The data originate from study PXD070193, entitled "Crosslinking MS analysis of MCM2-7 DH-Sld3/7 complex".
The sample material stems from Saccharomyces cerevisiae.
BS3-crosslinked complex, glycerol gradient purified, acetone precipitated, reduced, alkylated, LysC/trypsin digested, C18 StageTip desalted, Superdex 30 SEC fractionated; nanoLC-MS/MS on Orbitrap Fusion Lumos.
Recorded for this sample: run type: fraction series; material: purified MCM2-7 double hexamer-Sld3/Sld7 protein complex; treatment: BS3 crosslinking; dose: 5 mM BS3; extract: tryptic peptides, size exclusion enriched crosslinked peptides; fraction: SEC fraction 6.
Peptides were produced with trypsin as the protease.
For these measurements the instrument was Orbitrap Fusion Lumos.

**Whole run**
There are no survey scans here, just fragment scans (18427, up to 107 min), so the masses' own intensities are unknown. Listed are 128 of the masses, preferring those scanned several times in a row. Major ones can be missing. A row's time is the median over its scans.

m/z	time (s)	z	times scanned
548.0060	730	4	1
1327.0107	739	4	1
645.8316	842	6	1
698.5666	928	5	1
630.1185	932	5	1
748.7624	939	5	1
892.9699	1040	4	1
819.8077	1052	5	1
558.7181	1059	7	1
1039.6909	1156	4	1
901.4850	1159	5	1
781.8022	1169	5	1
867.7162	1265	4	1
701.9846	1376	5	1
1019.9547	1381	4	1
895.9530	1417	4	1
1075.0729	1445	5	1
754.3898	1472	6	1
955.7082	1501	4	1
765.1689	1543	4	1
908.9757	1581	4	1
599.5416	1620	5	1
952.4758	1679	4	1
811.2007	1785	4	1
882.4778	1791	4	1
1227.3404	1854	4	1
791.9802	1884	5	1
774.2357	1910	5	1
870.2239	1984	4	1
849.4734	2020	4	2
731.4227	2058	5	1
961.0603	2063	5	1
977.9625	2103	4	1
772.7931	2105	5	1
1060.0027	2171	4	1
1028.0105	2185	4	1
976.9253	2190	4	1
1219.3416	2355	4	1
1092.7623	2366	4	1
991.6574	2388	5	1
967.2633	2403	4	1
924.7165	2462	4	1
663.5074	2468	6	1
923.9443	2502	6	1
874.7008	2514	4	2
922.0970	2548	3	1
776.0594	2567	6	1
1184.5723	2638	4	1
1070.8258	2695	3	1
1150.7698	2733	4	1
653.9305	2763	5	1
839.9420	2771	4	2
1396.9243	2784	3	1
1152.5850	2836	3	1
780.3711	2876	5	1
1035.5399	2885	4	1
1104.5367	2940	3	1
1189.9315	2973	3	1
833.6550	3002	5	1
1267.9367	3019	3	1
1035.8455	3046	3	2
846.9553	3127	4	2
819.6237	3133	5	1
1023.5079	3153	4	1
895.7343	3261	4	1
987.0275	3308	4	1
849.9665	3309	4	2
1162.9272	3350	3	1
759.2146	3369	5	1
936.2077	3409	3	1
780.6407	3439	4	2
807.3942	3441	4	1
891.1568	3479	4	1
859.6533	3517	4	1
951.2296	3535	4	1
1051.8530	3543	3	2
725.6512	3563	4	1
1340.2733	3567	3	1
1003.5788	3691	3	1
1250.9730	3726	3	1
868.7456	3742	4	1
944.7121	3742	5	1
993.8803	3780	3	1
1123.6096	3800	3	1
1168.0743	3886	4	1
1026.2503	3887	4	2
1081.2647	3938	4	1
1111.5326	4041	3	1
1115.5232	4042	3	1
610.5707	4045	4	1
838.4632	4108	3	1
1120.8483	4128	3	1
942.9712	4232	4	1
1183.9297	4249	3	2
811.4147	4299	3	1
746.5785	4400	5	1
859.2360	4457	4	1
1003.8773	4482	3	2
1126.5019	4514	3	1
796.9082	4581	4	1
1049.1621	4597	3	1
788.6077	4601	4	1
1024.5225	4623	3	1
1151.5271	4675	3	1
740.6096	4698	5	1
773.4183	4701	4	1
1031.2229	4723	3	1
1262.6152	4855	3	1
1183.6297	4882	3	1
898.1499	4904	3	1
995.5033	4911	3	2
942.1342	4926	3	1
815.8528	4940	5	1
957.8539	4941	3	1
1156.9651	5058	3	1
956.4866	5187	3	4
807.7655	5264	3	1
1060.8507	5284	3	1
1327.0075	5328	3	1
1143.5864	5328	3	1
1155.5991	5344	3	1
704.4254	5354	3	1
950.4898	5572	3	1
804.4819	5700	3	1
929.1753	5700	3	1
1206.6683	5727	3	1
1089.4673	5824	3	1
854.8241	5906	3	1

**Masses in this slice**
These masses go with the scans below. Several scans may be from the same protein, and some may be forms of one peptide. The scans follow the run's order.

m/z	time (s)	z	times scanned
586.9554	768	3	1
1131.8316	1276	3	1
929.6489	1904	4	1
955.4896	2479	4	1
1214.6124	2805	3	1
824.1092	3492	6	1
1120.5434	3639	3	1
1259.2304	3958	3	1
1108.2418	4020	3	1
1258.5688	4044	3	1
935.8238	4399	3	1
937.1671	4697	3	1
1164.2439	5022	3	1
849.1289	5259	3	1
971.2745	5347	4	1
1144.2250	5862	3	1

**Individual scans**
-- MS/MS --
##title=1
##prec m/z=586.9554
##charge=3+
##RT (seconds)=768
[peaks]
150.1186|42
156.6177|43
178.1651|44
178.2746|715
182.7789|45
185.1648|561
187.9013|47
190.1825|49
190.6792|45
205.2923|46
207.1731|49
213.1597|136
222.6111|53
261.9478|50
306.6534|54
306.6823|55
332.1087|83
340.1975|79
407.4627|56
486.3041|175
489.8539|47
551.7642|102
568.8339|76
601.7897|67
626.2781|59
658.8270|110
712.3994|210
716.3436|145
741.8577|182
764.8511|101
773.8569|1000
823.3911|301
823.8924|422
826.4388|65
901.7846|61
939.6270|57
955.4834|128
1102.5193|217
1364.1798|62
Sequence: IVDDTIM[Oxidation]ENPEPNKK
How sure: very strong, 99%
Peak assignments: 486.3041 -> y4, 712.3994 -> y6, 826.4388 -> y7, 955.4834 -> y8, 1102.5193 -> y9, 551.7642 -> y9++, 658.8270 -> y11++, 716.3436 -> y12++, 773.8569 -> y13++, 823.3911 -> y14++, 213.1597 -> b2, 741.8577 -> y13-CH4SO++, 764.8511 -> y13-H2O++, 185.1648 -> a2, 332.1087 -> internal DDT, 340.1975 -> internal PNK, 823.8924 -> y14++ isotope

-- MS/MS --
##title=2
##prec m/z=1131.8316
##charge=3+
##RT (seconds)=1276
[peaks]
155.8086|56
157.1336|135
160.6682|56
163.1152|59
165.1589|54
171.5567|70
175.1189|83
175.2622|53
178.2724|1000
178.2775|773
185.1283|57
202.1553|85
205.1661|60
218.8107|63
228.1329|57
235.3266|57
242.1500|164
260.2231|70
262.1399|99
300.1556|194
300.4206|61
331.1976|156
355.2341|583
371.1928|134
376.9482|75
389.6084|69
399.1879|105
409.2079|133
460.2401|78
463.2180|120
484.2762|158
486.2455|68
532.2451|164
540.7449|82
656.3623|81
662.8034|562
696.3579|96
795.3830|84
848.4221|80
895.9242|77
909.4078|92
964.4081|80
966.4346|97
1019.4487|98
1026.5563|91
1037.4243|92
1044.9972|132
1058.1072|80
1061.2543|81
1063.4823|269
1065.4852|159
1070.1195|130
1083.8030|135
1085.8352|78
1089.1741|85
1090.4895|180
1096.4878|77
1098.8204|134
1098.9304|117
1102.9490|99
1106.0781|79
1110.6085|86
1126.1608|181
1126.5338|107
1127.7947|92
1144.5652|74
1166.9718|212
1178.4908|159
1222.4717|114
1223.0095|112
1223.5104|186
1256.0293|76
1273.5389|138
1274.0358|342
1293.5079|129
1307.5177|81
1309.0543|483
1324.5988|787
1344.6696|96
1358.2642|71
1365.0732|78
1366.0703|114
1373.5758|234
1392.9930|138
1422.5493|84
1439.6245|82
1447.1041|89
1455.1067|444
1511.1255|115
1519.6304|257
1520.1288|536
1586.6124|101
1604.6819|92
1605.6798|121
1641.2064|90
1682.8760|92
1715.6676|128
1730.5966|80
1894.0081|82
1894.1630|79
Sequence: LAK[Acetyl]EYEATLEEC[Carbamidomethyl]C[Carbamidomethyl]AKDDPHAC[Carbamidomethyl]YSTVFDK picked at isotope +1
How sure: very strong, 99%
Peak assignments: 262.1399 -> y2, 409.2079 -> y3, 696.3579 -> y6, 1019.4487 -> y8, 1090.4895 -> y9, 1324.5988 -> y11, 662.8034 -> y11++, 1439.6245 -> y12, 1037.4243 -> y17++, 1223.0095 -> y20++, 1273.5389 -> y21++, 1309.0543 -> y22++, 1373.5758 -> y23++, 1455.1067 -> y24++, 1519.6304 -> y25++, 1604.6819 -> y26++, 1070.1195 -> y26+++, 185.1283 -> b2, 355.2341 -> b3, 484.2762 -> b4, 1365.0732 -> y23-NH3++, 1511.1255 -> y25-NH3++, 157.1336 -> a2, 371.1928 -> internal AK[Acetyl]E, 463.2180 -> internal K[Acetyl]EY, 1223.5104 -> y20++ isotope, 1274.0358 -> y21++ isotope, 1520.1288 -> y25++ isotope

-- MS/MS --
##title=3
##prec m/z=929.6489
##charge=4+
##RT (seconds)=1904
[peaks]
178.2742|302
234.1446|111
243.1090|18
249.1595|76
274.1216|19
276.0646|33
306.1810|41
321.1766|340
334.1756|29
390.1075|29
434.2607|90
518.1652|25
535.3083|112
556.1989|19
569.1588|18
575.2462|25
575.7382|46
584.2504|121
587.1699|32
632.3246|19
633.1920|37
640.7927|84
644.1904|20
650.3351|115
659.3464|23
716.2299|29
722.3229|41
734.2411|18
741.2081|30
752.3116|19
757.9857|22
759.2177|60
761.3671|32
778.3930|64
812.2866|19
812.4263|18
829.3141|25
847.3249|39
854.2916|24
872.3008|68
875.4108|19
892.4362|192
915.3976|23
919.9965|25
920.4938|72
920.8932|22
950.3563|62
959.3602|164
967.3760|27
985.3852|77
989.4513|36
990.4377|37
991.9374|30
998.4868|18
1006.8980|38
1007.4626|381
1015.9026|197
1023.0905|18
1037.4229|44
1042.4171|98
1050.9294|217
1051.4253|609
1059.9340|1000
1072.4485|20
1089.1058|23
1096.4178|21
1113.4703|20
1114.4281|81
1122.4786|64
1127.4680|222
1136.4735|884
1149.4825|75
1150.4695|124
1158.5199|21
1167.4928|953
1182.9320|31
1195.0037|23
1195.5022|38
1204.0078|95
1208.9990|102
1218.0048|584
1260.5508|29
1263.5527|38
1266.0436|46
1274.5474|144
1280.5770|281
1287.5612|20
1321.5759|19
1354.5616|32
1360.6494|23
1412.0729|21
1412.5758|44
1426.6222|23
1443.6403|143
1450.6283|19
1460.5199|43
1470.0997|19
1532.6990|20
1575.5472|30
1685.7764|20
Sequence: EC[Carbamidomethyl]C[Carbamidomethyl]HGDLLEC[Carbamidomethyl]ADDRADLAK[Acetyl]YIC[Carbamidomethyl]DNQDTISSK picked at isotope +1
How sure: very strong, 99%
Peak assignments: 234.1446 -> y2, 321.1766 -> y3, 434.2607 -> y4, 535.3083 -> y5, 650.3351 -> y6, 778.3930 -> y7, 892.4362 -> y8, 1007.4626 -> y9, 1167.4928 -> y10, 584.2504 -> y10++, 1280.5770 -> y11, 640.7927 -> y11++, 1443.6403 -> y12, 722.3229 -> y12++, 587.1699 -> b4, 644.1904 -> b5, 759.2177 -> b6, 872.3008 -> b7, 985.3852 -> b8, 1114.4281 -> b9, 1460.5199 -> b12, 1575.5472 -> b13, 959.3602 -> b16++, 1015.9026 -> b17++, 1051.4253 -> b18++, 1136.4735 -> b19++, 757.9857 -> b19+++, 1218.0048 -> b20++, 1274.5474 -> b21++, 1354.5616 -> b22++, 1412.0729 -> b23++, 632.3246 -> y6-H2O, 761.3671 -> y7-NH3, 875.4108 -> y8-NH3, 989.4513 -> y9-H2O, 990.4377 -> y9-NH3, 1149.4825 -> y10-H2O, 1150.4695 -> y10-NH3, 575.2462 -> y10-H2O++, 575.7382 -> y10-NH3++, 1263.5527 -> y11-NH3, 1426.6222 -> y12-NH3, 569.1588 -> b4-H2O, 741.2081 -> b6-H2O, 854.2916 -> b7-H2O, 967.3760 -> b8-H2O, 1096.4178 -> b9-H2O, 950.3563 -> b16-H2O++, 1006.8980 -> b17-H2O++, 1042.4171 -> b18-H2O++, 1127.4680 -> b19-H2O++, 1208.9990 -> b20-H2O++, 1266.0436 -> b21-NH3++, 243.1090 -> internal NQ, 274.1216 -> internal IC[Carbamidomethyl], 276.0646 -> internal C[Carbamidomethyl]D, 306.1810 -> internal K[Acetyl]Y-CO, 334.1756 -> internal K[Acetyl]Y, 390.1075 -> internal C[Carbamidomethyl]DN, 518.1652 -> internal C[Carbamidomethyl]DNQ, 1412.5758 -> b23++ isotope

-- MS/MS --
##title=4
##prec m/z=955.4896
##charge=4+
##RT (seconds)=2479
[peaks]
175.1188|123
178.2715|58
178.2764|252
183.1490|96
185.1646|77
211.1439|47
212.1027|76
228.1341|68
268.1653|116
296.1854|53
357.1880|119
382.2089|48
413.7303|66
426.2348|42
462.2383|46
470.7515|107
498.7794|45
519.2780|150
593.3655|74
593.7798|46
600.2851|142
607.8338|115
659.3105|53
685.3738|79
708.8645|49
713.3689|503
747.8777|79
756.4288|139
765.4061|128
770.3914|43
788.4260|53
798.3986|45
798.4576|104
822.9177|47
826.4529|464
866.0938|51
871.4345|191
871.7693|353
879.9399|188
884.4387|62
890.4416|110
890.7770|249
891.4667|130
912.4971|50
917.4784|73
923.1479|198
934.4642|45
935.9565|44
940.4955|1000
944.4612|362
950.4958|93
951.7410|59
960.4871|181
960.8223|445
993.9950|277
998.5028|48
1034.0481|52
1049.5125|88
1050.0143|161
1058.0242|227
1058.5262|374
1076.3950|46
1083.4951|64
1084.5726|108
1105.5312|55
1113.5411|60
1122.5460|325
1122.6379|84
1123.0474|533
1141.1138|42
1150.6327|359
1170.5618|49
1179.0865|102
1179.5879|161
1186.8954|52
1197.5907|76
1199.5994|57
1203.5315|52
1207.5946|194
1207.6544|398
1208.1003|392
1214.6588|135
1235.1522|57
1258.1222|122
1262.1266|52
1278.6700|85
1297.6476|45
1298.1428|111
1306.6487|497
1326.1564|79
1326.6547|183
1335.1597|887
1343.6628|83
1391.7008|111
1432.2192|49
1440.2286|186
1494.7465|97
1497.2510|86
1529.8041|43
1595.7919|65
Sequence: RNQSNLINPLGPTGLEQVENDISDQVTVAGSGSRPR
How sure: very strong, 99%
Peak assignments: 175.1188 -> y1, 1214.6588 -> y12, 607.8338 -> y12++, 708.8645 -> y14++, 1529.8041 -> y15, 765.4061 -> y15++, 822.9177 -> y16++, 879.9399 -> y17++, 944.4612 -> y18++, 993.9950 -> y19++, 1058.0242 -> y20++, 1122.5460 -> y21++, 1179.0865 -> y22++, 1207.5946 -> y23++, 1258.1222 -> y24++, 1306.6487 -> y25++, 871.4345 -> y25+++, 1335.1597 -> y26++, 890.4416 -> y26+++, 1391.7008 -> y27++, 1440.2286 -> y28++, 960.4871 -> y28+++, 1497.2510 -> y29++, 998.5028 -> y29+++, 600.2851 -> b5, 713.3689 -> b6, 357.1880 -> b6++, 826.4529 -> b7, 413.7303 -> b7++, 940.4955 -> b8, 470.7515 -> b8++, 519.2780 -> b9++, 1150.6327 -> b10, 1207.6544 -> b11, 788.4260 -> b15++, 770.3914 -> y8-NH3, 935.9565 -> y18-NH3++, 1049.5125 -> y20-NH3++, 1113.5411 -> y21-H2O++, 1297.6476 -> y25-H2O++, 1298.1428 -> y25-NH3++, 1326.1564 -> y26-H2O++, 1326.6547 -> y26-NH3++, 462.2383 -> b8-NH3++, 685.3738 -> a6, 798.4576 -> a7, 912.4971 -> a8, 1122.6379 -> a10, 183.1490 -> internal PL-CO, 211.1439 -> internal PL, 212.1027 -> internal NP, 228.1341 -> internal NL, 268.1653 -> internal PLG, 382.2089 -> internal NPLG, 871.7693 -> y25+++ isotope, 890.7770 -> y26+++ isotope, 960.8223 -> y28+++ isotope, 1050.0143 -> y20-NH3++ isotope, 1058.5262 -> y20++ isotope, 1123.0474 -> y21++ isotope, 1179.5879 -> y22++ isotope, 1208.1003 -> y23++ isotope

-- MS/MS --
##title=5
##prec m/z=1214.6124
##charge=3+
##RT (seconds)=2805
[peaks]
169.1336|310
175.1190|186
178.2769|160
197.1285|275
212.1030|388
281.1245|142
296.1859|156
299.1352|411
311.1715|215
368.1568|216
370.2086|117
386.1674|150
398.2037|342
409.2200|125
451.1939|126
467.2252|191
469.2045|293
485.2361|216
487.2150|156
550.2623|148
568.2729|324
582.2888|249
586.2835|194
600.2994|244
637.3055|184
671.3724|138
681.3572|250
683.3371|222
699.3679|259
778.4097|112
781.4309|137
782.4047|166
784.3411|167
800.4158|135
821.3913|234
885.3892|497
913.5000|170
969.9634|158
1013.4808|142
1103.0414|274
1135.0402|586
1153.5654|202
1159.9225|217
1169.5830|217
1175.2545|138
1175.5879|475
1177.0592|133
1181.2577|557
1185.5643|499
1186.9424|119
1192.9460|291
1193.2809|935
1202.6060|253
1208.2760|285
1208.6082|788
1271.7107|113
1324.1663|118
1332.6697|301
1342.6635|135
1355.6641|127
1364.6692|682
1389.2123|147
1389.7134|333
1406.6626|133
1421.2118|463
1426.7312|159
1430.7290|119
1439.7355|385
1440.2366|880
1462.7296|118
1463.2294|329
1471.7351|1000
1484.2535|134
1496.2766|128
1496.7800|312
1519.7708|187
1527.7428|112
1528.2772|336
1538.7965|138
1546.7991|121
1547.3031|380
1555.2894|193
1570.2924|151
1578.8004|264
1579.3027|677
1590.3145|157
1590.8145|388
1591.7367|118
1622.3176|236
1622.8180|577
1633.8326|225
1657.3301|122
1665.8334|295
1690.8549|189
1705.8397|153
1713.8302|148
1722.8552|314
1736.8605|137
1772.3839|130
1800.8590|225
Sequence: unassigned

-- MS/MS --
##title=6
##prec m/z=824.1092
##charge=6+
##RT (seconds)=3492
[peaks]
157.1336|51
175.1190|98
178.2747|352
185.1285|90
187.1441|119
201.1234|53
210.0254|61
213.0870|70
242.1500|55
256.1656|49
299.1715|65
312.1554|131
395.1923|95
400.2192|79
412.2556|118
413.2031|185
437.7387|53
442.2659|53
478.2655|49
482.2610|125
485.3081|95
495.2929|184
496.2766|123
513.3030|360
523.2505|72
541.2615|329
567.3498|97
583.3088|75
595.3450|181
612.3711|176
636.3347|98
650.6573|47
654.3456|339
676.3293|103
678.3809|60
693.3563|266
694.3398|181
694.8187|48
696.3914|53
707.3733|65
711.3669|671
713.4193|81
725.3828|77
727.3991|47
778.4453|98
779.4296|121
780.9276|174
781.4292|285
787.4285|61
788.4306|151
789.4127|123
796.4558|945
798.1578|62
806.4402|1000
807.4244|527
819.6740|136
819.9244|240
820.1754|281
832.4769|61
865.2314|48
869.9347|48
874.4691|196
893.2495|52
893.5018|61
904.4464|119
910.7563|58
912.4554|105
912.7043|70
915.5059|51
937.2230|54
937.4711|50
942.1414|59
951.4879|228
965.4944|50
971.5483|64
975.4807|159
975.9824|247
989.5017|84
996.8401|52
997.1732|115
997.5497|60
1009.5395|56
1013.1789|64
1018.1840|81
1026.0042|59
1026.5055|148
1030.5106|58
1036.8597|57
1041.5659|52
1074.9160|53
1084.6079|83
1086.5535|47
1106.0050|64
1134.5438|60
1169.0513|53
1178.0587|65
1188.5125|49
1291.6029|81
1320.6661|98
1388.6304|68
Sequence: unknown

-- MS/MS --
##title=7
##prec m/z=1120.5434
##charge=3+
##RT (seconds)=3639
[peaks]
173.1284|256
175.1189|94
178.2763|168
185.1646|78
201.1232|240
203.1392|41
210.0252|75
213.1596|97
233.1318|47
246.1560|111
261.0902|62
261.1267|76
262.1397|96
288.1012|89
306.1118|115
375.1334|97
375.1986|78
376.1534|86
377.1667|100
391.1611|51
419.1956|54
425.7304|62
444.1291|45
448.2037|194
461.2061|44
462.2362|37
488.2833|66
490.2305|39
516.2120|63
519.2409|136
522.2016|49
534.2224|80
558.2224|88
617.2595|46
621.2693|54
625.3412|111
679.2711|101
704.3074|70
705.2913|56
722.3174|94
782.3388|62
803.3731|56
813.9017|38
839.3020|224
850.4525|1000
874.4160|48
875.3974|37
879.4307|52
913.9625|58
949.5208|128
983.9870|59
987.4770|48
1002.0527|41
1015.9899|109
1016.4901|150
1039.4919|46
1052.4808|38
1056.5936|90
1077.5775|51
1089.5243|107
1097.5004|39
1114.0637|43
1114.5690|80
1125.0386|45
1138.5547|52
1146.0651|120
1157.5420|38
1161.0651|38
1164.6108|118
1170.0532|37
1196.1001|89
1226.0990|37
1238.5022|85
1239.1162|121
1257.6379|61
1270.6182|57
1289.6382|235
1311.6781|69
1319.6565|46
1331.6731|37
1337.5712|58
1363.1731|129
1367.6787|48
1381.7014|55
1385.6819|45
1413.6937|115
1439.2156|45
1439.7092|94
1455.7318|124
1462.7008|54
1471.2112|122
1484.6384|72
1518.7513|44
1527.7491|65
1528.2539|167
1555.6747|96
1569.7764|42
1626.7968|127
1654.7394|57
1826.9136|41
Sequence: GTM[Oxidation]LDTFTSVLFGM[Oxidation]SLGNGSFSQVPQHLEAR
How sure: very strong, 99%
Peak assignments: 175.1189 -> y1, 246.1560 -> y2, 375.1986 -> y3, 488.2833 -> y4, 625.3412 -> y5, 850.4525 -> y7, 425.7304 -> y7++, 949.5208 -> y8, 1077.5775 -> y9, 1164.6108 -> y10, 1311.6781 -> y11, 1455.7318 -> y13, 1569.7764 -> y14, 1626.7968 -> y15, 813.9017 -> y15++, 1826.9136 -> y17, 913.9625 -> y17++, 987.4770 -> y18++, 1015.9899 -> y19++, 1089.5243 -> y20++, 1146.0651 -> y21++, 1239.1162 -> y23++, 1289.6382 -> y24++, 1363.1731 -> y25++, 1413.6937 -> y26++, 1471.2112 -> y27++, 1527.7491 -> y28++, 306.1118 -> b3, 419.1956 -> b4, 534.2224 -> b5, 782.3388 -> b7, 983.9870 -> y19-CH4SO++, 1114.0637 -> y21-CH4SO++, 1257.6379 -> y24-CH4SO++, 1381.7014 -> y26-CH4SO++, 1439.2156 -> y27-CH4SO++, 1462.7008 -> y27-NH3++, 1518.7513 -> y28-H2O++, 288.1012 -> b3-H2O, 516.2120 -> b5-H2O, 617.2595 -> b6-H2O, 173.1284 -> internal SL-CO, 185.1646 -> internal VL-CO, 201.1232 -> internal SL, 213.1596 -> internal VL, 233.1318 -> internal M[Oxidation]L-CO, 261.1267 -> internal M[Oxidation]L, 376.1534 -> internal M[Oxidation]LD, 462.2362 -> internal FSQV, 1016.4901 -> y19++ isotope, 1114.5690 -> y21-CH4SO++ isotope, 1439.7092 -> y27-CH4SO++ isotope, 1528.2539 -> y28++ isotope

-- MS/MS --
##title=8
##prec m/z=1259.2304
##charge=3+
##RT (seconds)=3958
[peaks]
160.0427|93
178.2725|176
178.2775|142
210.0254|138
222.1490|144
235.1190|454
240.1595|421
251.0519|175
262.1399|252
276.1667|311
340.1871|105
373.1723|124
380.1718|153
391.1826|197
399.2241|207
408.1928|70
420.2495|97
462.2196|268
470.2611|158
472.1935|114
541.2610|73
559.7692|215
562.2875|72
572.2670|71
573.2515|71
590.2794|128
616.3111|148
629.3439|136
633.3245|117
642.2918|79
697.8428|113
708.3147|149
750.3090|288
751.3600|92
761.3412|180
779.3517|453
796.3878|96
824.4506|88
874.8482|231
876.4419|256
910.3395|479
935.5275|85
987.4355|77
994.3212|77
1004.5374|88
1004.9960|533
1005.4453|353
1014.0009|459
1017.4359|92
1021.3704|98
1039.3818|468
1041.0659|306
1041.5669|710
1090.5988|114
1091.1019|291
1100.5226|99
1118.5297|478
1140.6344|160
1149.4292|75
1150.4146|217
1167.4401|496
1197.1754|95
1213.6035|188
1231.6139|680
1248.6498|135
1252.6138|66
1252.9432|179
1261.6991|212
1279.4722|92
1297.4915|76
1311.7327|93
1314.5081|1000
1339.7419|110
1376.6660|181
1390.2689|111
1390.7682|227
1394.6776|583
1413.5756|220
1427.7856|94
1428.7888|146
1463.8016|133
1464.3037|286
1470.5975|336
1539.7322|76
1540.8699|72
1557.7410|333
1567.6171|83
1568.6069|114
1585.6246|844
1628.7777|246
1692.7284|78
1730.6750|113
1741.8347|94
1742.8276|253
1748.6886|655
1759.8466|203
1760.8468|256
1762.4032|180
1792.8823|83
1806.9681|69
Sequence: R[Deamidated]HPYFYAPELLYYANKYN[Deamidated]GVFQEC[Carbamidomethyl]C[Carbamidomethyl]QAEDK
How sure: strong, 90%
Peak assignments: 262.1399 -> y2, 391.1826 -> y3, 462.2196 -> y4, 590.2794 -> y5, 750.3090 -> y6, 910.3395 -> y7, 1039.3818 -> y8, 1167.4401 -> y9, 1314.5081 -> y10, 1413.5756 -> y11, 1470.5975 -> y12, 1585.6246 -> y13, 1748.6886 -> y14, 874.8482 -> y14++, 373.1723 -> y3-H2O, 572.2670 -> y5-H2O, 573.2515 -> y5-NH3, 1021.3704 -> y8-H2O, 1149.4292 -> y9-H2O, 1150.4146 -> y9-NH3, 1297.4915 -> y10-NH3, 1567.6171 -> y13-H2O, 1568.6069 -> y13-NH3, 1730.6750 -> y14-H2O, 340.1871 -> internal PEL, 408.1928 -> internal PYF, 642.2918 -> internal PYFYA

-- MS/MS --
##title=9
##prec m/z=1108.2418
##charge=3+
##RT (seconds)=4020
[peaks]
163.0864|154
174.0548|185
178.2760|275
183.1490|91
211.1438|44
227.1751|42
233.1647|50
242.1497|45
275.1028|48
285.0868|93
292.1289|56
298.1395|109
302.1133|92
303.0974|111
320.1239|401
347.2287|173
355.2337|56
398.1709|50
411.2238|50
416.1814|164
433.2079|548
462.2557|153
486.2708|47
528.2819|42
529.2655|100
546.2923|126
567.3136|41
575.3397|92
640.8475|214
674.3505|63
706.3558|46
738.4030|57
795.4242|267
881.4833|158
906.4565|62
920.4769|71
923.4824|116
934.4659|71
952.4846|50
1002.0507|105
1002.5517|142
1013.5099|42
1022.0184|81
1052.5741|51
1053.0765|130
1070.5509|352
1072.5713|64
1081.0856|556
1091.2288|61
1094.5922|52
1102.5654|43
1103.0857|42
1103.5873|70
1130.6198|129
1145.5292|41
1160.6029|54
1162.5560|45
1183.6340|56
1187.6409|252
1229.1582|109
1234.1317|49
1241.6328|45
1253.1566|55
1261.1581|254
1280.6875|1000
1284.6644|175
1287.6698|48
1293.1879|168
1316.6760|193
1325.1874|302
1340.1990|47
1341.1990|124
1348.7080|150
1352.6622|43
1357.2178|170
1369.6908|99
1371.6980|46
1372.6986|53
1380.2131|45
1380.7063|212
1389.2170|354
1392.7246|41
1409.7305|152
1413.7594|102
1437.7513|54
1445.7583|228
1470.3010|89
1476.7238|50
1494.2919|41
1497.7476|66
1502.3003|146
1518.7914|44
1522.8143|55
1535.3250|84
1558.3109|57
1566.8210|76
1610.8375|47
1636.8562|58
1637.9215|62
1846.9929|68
Sequence: W[Trp->Kynurenin]ELLQQM[Oxidation]NVGTRPINLEPIFQGYIDSLK
How sure: strong, 90%
Peak assignments: 347.2287 -> y3, 462.2557 -> y4, 575.3397 -> y5, 738.4030 -> y6, 795.4242 -> y7, 923.4824 -> y8, 1070.5509 -> y9, 1183.6340 -> y10, 1280.6875 -> y11, 640.8475 -> y11++, 1409.7305 -> y12, 1522.8143 -> y13, 1636.8562 -> y14, 1846.9929 -> y16, 1002.0507 -> y17++, 1052.5741 -> y18++, 1081.0856 -> y19++, 1130.6198 -> y20++, 1187.6409 -> y21++, 1261.1581 -> y22++, 1325.1874 -> y23++, 1389.2170 -> y24++, 1445.7583 -> y25++, 1502.3003 -> y26++, 1566.8210 -> y27++, 320.1239 -> b2, 433.2079 -> b3, 546.2923 -> b4, 674.3505 -> b5, 1162.5560 -> b9, 1476.7238 -> b12, 1022.0184 -> b17++, 906.4565 -> y8-NH3, 1072.5713 -> y19-NH3++, 1229.1582 -> y22-CH4SO++, 1293.1879 -> y23-CH4SO++, 1316.6760 -> y23-NH3++, 1357.2178 -> y24-CH4SO++, 1380.2131 -> y24-H2O++, 1380.7063 -> y24-NH3++, 1413.7594 -> y25-CH4SO++, 1470.3010 -> y26-CH4SO++, 1558.3109 -> y27-NH3++, 302.1133 -> b2-H2O, 528.2819 -> b4-H2O, 1145.5292 -> b9-NH3, 1013.5099 -> b17-NH3++, 163.0864 -> a1, 292.1289 -> a2, 1102.5654 -> precursor-NH3+++, 183.1490 -> internal PI-CO, 211.1438 -> internal PI, 227.1751 -> internal LL, 242.1497 -> internal LQ, 355.2337 -> internal LLQ, 486.2708 -> internal PIFQ, 567.3136 -> internal PINLE, 706.3558 -> internal PIFQGY, 1002.5517 -> y17++ isotope

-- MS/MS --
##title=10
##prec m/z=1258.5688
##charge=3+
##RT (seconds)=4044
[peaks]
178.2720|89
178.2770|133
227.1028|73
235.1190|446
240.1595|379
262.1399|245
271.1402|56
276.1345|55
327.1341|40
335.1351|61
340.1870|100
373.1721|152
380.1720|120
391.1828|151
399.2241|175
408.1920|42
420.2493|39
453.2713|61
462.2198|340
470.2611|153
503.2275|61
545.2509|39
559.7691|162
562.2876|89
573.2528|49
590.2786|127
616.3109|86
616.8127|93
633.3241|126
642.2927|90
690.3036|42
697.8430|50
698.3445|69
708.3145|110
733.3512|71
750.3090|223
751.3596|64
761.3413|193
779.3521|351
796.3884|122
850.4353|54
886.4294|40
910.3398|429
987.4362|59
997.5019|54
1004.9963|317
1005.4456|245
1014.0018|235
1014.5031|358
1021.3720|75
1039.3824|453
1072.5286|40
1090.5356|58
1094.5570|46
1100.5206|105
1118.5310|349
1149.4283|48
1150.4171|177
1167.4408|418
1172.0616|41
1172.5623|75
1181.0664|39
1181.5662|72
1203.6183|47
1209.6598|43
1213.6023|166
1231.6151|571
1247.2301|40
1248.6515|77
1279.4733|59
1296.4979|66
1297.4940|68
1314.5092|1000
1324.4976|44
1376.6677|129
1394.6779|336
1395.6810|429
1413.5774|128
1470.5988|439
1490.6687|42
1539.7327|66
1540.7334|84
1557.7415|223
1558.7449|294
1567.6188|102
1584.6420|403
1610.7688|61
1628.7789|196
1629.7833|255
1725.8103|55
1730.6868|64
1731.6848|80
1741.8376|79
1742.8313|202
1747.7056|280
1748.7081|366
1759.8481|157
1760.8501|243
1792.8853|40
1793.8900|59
Against scan 8, the neutral mass is about 1.98 Da lighter. Shared peaks include that scan's y5, y6, y7, y8, y9, y10, y11 and y12.
Sequence: RHPYFYAPELLYYANKYNGVFQEC[Carbamidomethyl]C[Carbamidomethyl]QAEDK
How sure: strong, 90%
Peak assignments: 262.1399 -> y2, 391.1828 -> y3, 462.2198 -> y4, 590.2786 -> y5, 750.3090 -> y6, 910.3398 -> y7, 1039.3824 -> y8, 1167.4408 -> y9, 1314.5092 -> y10, 1413.5774 -> y11, 1470.5988 -> y12, 1584.6420 -> y13, 1747.7056 -> y14, 1181.0664 -> b19++, 373.1721 -> y3-H2O, 573.2528 -> y5-NH3, 1021.3720 -> y8-H2O, 1149.4283 -> y9-H2O, 1150.4171 -> y9-NH3, 1296.4979 -> y10-H2O, 1297.4940 -> y10-NH3, 1567.6188 -> y13-NH3, 1730.6868 -> y14-NH3, 1014.5031 -> b8-H2O, 1172.0616 -> b19-H2O++, 1172.5623 -> b19-NH3++, 227.1028 -> internal PE, 235.1190 -> internal HP, 271.1402 -> internal NGV, 276.1345 -> internal FQ, 327.1341 -> internal YY, 335.1351 -> internal YNG, 340.1870 -> internal PEL, 408.1920 -> internal PYF, 453.2713 -> internal PELL, 545.2509 -> internal HPYF, 642.2927 -> internal PYFYA, 1181.5662 -> b19++ isotope, 1731.6848 -> y14-NH3 isotope, 1748.7081 -> y14 isotope

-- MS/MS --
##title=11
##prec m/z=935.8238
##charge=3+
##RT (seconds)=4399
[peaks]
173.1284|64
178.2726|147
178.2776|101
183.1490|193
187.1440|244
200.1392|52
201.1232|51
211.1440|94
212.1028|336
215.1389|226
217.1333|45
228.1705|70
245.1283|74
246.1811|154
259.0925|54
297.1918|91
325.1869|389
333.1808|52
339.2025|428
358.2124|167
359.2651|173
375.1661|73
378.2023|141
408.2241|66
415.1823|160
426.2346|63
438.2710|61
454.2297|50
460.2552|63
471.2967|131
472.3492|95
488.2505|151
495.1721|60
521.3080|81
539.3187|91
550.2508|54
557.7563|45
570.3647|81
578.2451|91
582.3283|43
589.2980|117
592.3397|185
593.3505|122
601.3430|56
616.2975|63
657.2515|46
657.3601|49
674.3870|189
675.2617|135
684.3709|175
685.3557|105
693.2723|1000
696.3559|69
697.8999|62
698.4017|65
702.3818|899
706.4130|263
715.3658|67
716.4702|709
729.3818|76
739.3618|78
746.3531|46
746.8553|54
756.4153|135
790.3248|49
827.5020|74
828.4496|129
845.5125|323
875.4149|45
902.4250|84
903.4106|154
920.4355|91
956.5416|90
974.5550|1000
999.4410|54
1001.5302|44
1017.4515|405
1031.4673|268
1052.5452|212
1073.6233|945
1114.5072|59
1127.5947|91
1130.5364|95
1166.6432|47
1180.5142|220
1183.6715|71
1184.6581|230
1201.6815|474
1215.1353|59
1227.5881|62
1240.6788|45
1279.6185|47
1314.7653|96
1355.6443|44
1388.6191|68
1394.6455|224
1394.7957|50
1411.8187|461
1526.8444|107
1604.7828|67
Sequence: TLYPNIPTTDYDPLQVEEPFLLVK
How sure: very strong, 99%
Peak assignments: 246.1811 -> y2, 359.2651 -> y3, 472.3492 -> y4, 716.4702 -> y6, 845.5125 -> y7, 974.5550 -> y8, 1073.6233 -> y9, 1201.6815 -> y10, 601.3430 -> y10++, 1314.7653 -> y11, 1411.8187 -> y12, 706.4130 -> y12++, 1526.8444 -> y13, 1052.5452 -> y18++, 215.1389 -> b2, 378.2023 -> b3, 589.2980 -> b5, 702.3818 -> b6, 1001.5302 -> b9, 1279.6185 -> b11, 1394.6455 -> b12, 1604.7828 -> b14, 228.1705 -> y2-H2O, 827.5020 -> y7-H2O, 956.5416 -> y8-H2O, 1183.6715 -> y10-H2O, 1184.6581 -> y10-NH3, 592.3397 -> y10-H2O++, 1394.7957 -> y12-NH3, 697.8999 -> y12-NH3++, 684.3709 -> b6-H2O, 685.3557 -> b6-NH3, 187.1440 -> a2, 674.3870 -> a6, 183.1490 -> internal IP-CO, 211.1440 -> internal IP, 212.1028 -> internal PN, 217.1333 -> internal PF-CO, 245.1283 -> internal PF, 259.0925 -> internal EE, 325.1869 -> internal PNI, 339.2025 -> internal PLQ, 358.2124 -> internal PFL, 375.1661 -> internal YPN, 415.1823 -> internal PTTD, 426.2346 -> internal NIPT, 438.2710 -> internal PLQV, 454.2297 -> internal DPLQ, 471.2967 -> internal PFLL, 488.2505 -> internal LYPN, 495.1721 -> internal TDYD, 570.3647 -> internal PFLLV, 578.2451 -> internal PTTDY, 693.2723 -> internal PTTDYD, 696.3559 -> internal PLQVEE, 698.4017 -> y12-NH3++ isotope

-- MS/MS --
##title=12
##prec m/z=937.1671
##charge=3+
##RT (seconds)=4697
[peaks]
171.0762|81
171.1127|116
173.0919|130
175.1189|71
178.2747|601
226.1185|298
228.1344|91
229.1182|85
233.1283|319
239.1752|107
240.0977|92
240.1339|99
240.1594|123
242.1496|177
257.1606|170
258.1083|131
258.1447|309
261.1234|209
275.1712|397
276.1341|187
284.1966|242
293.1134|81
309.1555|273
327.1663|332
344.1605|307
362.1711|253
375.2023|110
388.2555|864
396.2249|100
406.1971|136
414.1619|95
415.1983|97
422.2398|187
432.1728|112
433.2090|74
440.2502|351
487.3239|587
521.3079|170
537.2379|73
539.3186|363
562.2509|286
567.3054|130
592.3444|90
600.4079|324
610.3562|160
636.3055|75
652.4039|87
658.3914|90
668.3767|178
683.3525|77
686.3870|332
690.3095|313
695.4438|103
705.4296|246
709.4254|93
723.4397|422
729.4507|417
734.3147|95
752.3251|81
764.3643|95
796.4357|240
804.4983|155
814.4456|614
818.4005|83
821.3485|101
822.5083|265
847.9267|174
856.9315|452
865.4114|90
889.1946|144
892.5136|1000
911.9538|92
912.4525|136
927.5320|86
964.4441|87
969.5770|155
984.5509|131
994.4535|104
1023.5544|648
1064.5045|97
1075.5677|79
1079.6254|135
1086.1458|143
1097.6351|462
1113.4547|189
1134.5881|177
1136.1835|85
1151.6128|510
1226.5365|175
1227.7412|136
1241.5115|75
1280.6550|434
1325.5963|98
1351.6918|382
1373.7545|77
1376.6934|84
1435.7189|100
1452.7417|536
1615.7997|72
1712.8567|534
Sequence: GLLPQTIVFQPYTAEQMYEIVIQK
How sure: very strong, 99%
Peak assignments: 275.1712 -> y2, 388.2555 -> y3, 487.3239 -> y4, 600.4079 -> y5, 729.4507 -> y6, 892.5136 -> y7, 1023.5544 -> y8, 1151.6128 -> y9, 1280.6550 -> y10, 1351.6918 -> y11, 1452.7417 -> y12, 1615.7997 -> y13, 1712.8567 -> y14, 856.9315 -> y14++, 171.1127 -> b2, 284.1966 -> b3, 610.3562 -> b6, 723.4397 -> b7, 822.5083 -> b8, 969.5770 -> b9, 1097.6351 -> b10, 257.1606 -> y2-H2O, 258.1447 -> y2-NH3, 1134.5881 -> y9-NH3, 567.3054 -> y9-H2O++, 1435.7189 -> y12-NH3, 847.9267 -> y14-H2O++, 911.9538 -> y15-H2O++, 912.4525 -> y15-NH3++, 592.3444 -> b6-H2O, 705.4296 -> b7-H2O, 804.4983 -> b8-H2O, 1079.6254 -> b10-H2O, 695.4438 -> a7, 173.0919 -> internal TA, 226.1185 -> internal PQ, 233.1283 -> internal PY-CO, 240.0977 -> internal EQ-H2O, 242.1496 -> internal IQ, 258.1083 -> internal EQ, 261.1234 -> internal PY, 276.1341 -> internal FQ, 293.1134 -> internal YE, 309.1555 -> internal PQT-H2O, 327.1663 -> internal PQT, 344.1605 -> internal PYT-H2O, 362.1711 -> internal PYT, 375.2023 -> internal VFQ, 406.1971 -> internal YEI, 433.2090 -> internal PYTA, 440.2502 -> internal LPQT, 537.2379 -> internal MYEI, 539.3186 -> internal PQTIV, 562.2509 -> internal PYTAE, 686.3870 -> internal PQTIVF, 690.3095 -> internal PYTAEQ

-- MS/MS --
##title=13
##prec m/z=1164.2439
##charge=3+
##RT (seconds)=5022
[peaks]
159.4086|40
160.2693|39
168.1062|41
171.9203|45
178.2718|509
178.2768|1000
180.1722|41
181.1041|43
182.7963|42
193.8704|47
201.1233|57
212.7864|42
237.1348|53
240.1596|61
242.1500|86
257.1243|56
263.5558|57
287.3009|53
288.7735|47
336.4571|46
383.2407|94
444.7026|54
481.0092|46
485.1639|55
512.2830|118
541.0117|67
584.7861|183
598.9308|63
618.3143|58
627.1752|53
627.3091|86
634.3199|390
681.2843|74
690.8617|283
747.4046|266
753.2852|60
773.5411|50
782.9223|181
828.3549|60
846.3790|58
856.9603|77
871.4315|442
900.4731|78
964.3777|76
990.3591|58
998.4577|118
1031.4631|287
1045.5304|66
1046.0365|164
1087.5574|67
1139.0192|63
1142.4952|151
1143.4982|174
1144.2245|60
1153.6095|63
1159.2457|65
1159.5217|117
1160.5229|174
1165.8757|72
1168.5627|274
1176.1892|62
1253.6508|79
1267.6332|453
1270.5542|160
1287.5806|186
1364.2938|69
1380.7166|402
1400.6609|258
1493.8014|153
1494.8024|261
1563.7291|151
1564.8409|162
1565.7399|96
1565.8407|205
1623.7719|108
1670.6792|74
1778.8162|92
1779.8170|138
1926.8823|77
Sequence: DLGEEHFK[Acetyl]GLVLIAFSQYLQQC[Carbamidomethyl]PFDEHVK picked at isotope +1
How sure: very strong, 98%
Peak assignments: 383.2407 -> y3, 512.2830 -> y4, 627.3091 -> y5, 871.4315 -> y7, 1031.4631 -> y8, 1159.5217 -> y9, 1287.5806 -> y10, 1400.6609 -> y11, 1563.7291 -> y12, 1778.8162 -> y14, 681.2843 -> b6, 828.3549 -> b7, 998.4577 -> b8, 1168.5627 -> b10, 584.7861 -> b10++, 1267.6332 -> b11, 634.3199 -> b11++, 1380.7166 -> b12, 690.8617 -> b12++, 1493.8014 -> b13, 747.4046 -> b13++, 1564.8409 -> b14, 782.9223 -> b14++, 1045.5304 -> b18++, 1142.4952 -> y9-NH3, 1270.5542 -> y10-NH3, 201.1233 -> a2, 237.1348 -> internal HV, 242.1500 -> internal LQ, 257.1243 -> internal QQ, 1046.0365 -> b18++ isotope, 1143.4982 -> y9-NH3 isotope, 1160.5229 -> y9 isotope, 1494.8024 -> b13 isotope, 1565.8407 -> b14 isotope, 1779.8170 -> y14 isotope

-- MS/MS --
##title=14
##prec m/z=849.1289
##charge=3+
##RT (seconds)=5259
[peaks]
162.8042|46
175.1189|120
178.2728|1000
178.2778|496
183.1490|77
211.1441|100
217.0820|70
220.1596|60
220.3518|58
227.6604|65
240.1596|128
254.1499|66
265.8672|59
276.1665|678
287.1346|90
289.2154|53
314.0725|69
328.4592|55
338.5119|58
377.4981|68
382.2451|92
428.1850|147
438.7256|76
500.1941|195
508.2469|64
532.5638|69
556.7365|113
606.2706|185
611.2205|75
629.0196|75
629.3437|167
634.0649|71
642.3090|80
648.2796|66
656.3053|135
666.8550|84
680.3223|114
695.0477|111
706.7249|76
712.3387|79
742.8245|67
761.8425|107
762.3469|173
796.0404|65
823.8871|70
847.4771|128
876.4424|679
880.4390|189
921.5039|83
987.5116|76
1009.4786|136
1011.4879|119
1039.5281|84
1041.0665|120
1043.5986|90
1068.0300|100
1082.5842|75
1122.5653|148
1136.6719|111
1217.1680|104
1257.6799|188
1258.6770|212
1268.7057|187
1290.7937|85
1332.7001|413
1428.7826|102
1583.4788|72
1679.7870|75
Sequence: SQAINTSATILLPLIESLM[Oxidation]VVC[Carbamidomethyl]R
How sure: strong, 90%
Peak assignments: 175.1189 -> y1, 680.3223 -> y5, 880.4390 -> y7, 1009.4786 -> y8, 1122.5653 -> y9, 1332.7001 -> y11, 666.8550 -> y11++, 287.1346 -> b3, 987.5116 -> b10, 1268.7057 -> y11-CH4SO, 1082.5842 -> b11-H2O

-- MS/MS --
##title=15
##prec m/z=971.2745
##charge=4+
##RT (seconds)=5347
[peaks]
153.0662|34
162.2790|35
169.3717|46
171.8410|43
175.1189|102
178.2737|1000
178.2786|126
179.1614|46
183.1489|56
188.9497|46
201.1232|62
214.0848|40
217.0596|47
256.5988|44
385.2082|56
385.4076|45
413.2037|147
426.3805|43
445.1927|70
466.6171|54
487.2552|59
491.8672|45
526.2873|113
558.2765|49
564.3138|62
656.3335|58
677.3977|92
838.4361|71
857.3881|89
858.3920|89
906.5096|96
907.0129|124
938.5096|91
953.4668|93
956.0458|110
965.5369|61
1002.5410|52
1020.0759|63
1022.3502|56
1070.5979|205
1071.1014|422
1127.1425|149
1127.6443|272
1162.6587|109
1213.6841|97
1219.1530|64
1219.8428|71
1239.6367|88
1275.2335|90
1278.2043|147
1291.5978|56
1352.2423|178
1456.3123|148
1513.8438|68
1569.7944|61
Sequence: no reliable match

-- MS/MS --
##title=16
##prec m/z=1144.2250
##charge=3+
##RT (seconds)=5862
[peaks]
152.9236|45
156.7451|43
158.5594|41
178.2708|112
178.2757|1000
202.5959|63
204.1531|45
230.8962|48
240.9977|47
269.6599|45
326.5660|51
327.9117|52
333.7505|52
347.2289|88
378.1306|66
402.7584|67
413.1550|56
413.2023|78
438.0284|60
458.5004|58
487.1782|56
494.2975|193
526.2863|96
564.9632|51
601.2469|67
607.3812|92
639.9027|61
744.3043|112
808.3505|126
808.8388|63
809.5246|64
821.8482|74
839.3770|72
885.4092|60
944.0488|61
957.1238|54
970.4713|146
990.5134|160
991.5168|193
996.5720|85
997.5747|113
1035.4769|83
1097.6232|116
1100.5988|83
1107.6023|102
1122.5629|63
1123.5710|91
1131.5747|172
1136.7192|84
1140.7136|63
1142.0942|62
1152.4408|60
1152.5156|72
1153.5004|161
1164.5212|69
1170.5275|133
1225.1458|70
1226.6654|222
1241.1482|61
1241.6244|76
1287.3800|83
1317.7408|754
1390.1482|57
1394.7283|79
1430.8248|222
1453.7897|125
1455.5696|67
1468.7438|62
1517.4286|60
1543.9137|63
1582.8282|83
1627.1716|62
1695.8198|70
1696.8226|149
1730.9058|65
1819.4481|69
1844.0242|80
Sequence: VADEDANLNDLPETGFFENIETEFLLFTVK
How sure: strong, 90%
Peak assignments: 347.2289 -> y3, 494.2975 -> y4, 607.3812 -> y5, 996.5720 -> y8, 1097.6232 -> y9, 1226.6654 -> y10, 1453.7897 -> y12, 1582.8282 -> y13, 601.2469 -> b6, 1170.5275 -> b11, 1122.5629 -> y19-NH3++, 1152.5156 -> b11-H2O, 1153.5004 -> b11-NH3

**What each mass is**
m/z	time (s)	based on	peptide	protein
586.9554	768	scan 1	IVDDTIM[Oxidation]ENPEPNKK	IRR1
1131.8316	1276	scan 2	LAK[Acetyl]EYEATLEEC[Carbamidomethyl]C[Carbamidomethyl]AKDDPHAC[Carbamidomethyl]YSTVFDK picked at isotope +1	ALB of Bos taurus, a contaminant
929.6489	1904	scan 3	EC[Carbamidomethyl]C[Carbamidomethyl]HGDLLEC[Carbamidomethyl]ADDRADLAK[Acetyl]YIC[Carbamidomethyl]DNQDTISSK picked at isotope +1	ALB of Bos taurus, a contaminant
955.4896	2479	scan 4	RNQSNLINPLGPTGLEQVENDISDQVTVAGSGSRPR	TOM1
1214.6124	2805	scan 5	unknown	-
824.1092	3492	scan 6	unknown	-
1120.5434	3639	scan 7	GTM[Oxidation]LDTFTSVLFGM[Oxidation]SLGNGSFSQVPQHLEAR	TOM1
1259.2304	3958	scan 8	R[Deamidated]HPYFYAPELLYYANKYN[Deamidated]GVFQEC[Carbamidomethyl]C[Carbamidomethyl]QAEDK	ALB of Bos taurus, a contaminant
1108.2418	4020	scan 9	W[Trp->Kynurenin]ELLQQM[Oxidation]NVGTRPINLEPIFQGYIDSLK	-
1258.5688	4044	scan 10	RHPYFYAPELLYYANKYNGVFQEC[Carbamidomethyl]C[Carbamidomethyl]QAEDK	ALB of Bos taurus, a contaminant
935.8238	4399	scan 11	TLYPNIPTTDYDPLQVEEPFLLVK	ORC5
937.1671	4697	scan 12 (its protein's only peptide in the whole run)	GLLPQTIVFQPYTAEQMYEIVIQK	CDC6 (rests on one peptide)
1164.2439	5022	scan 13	DLGEEHFK[Acetyl]GLVLIAFSQYLQQC[Carbamidomethyl]PFDEHVK picked at isotope +1	ALB of Bos taurus, a contaminant
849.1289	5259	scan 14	SQAINTSATILLPLIESLM[Oxidation]VVC[Carbamidomethyl]R	TOM1
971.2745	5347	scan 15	unknown	-
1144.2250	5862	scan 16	VADEDANLNDLPETGFFENIETEFLLFTVK	IRR1

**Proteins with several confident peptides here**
- Scans 1 and 16: 2 peptides of Cohesin subunit SCC3 (IRR1, P40541). These scans cover residues 997-1026 and 1058-1072 of its 1150 residues.
- Scans 2, 3, 8, 10 and 13: 4 peptides of Albumin (ALB, P02769, Bos taurus), a common contaminant. These scans cover residues 37-65, 168-197, 267-297 and 372-399 of its 607 residues.
- Scans 4, 7 and 14: 3 peptides of E3 ubiquitin-protein ligase TOM1 (TOM1, Q03280). These scans cover residues 730-760, 2163-2198 and 2799-2821 of its 3268 residues.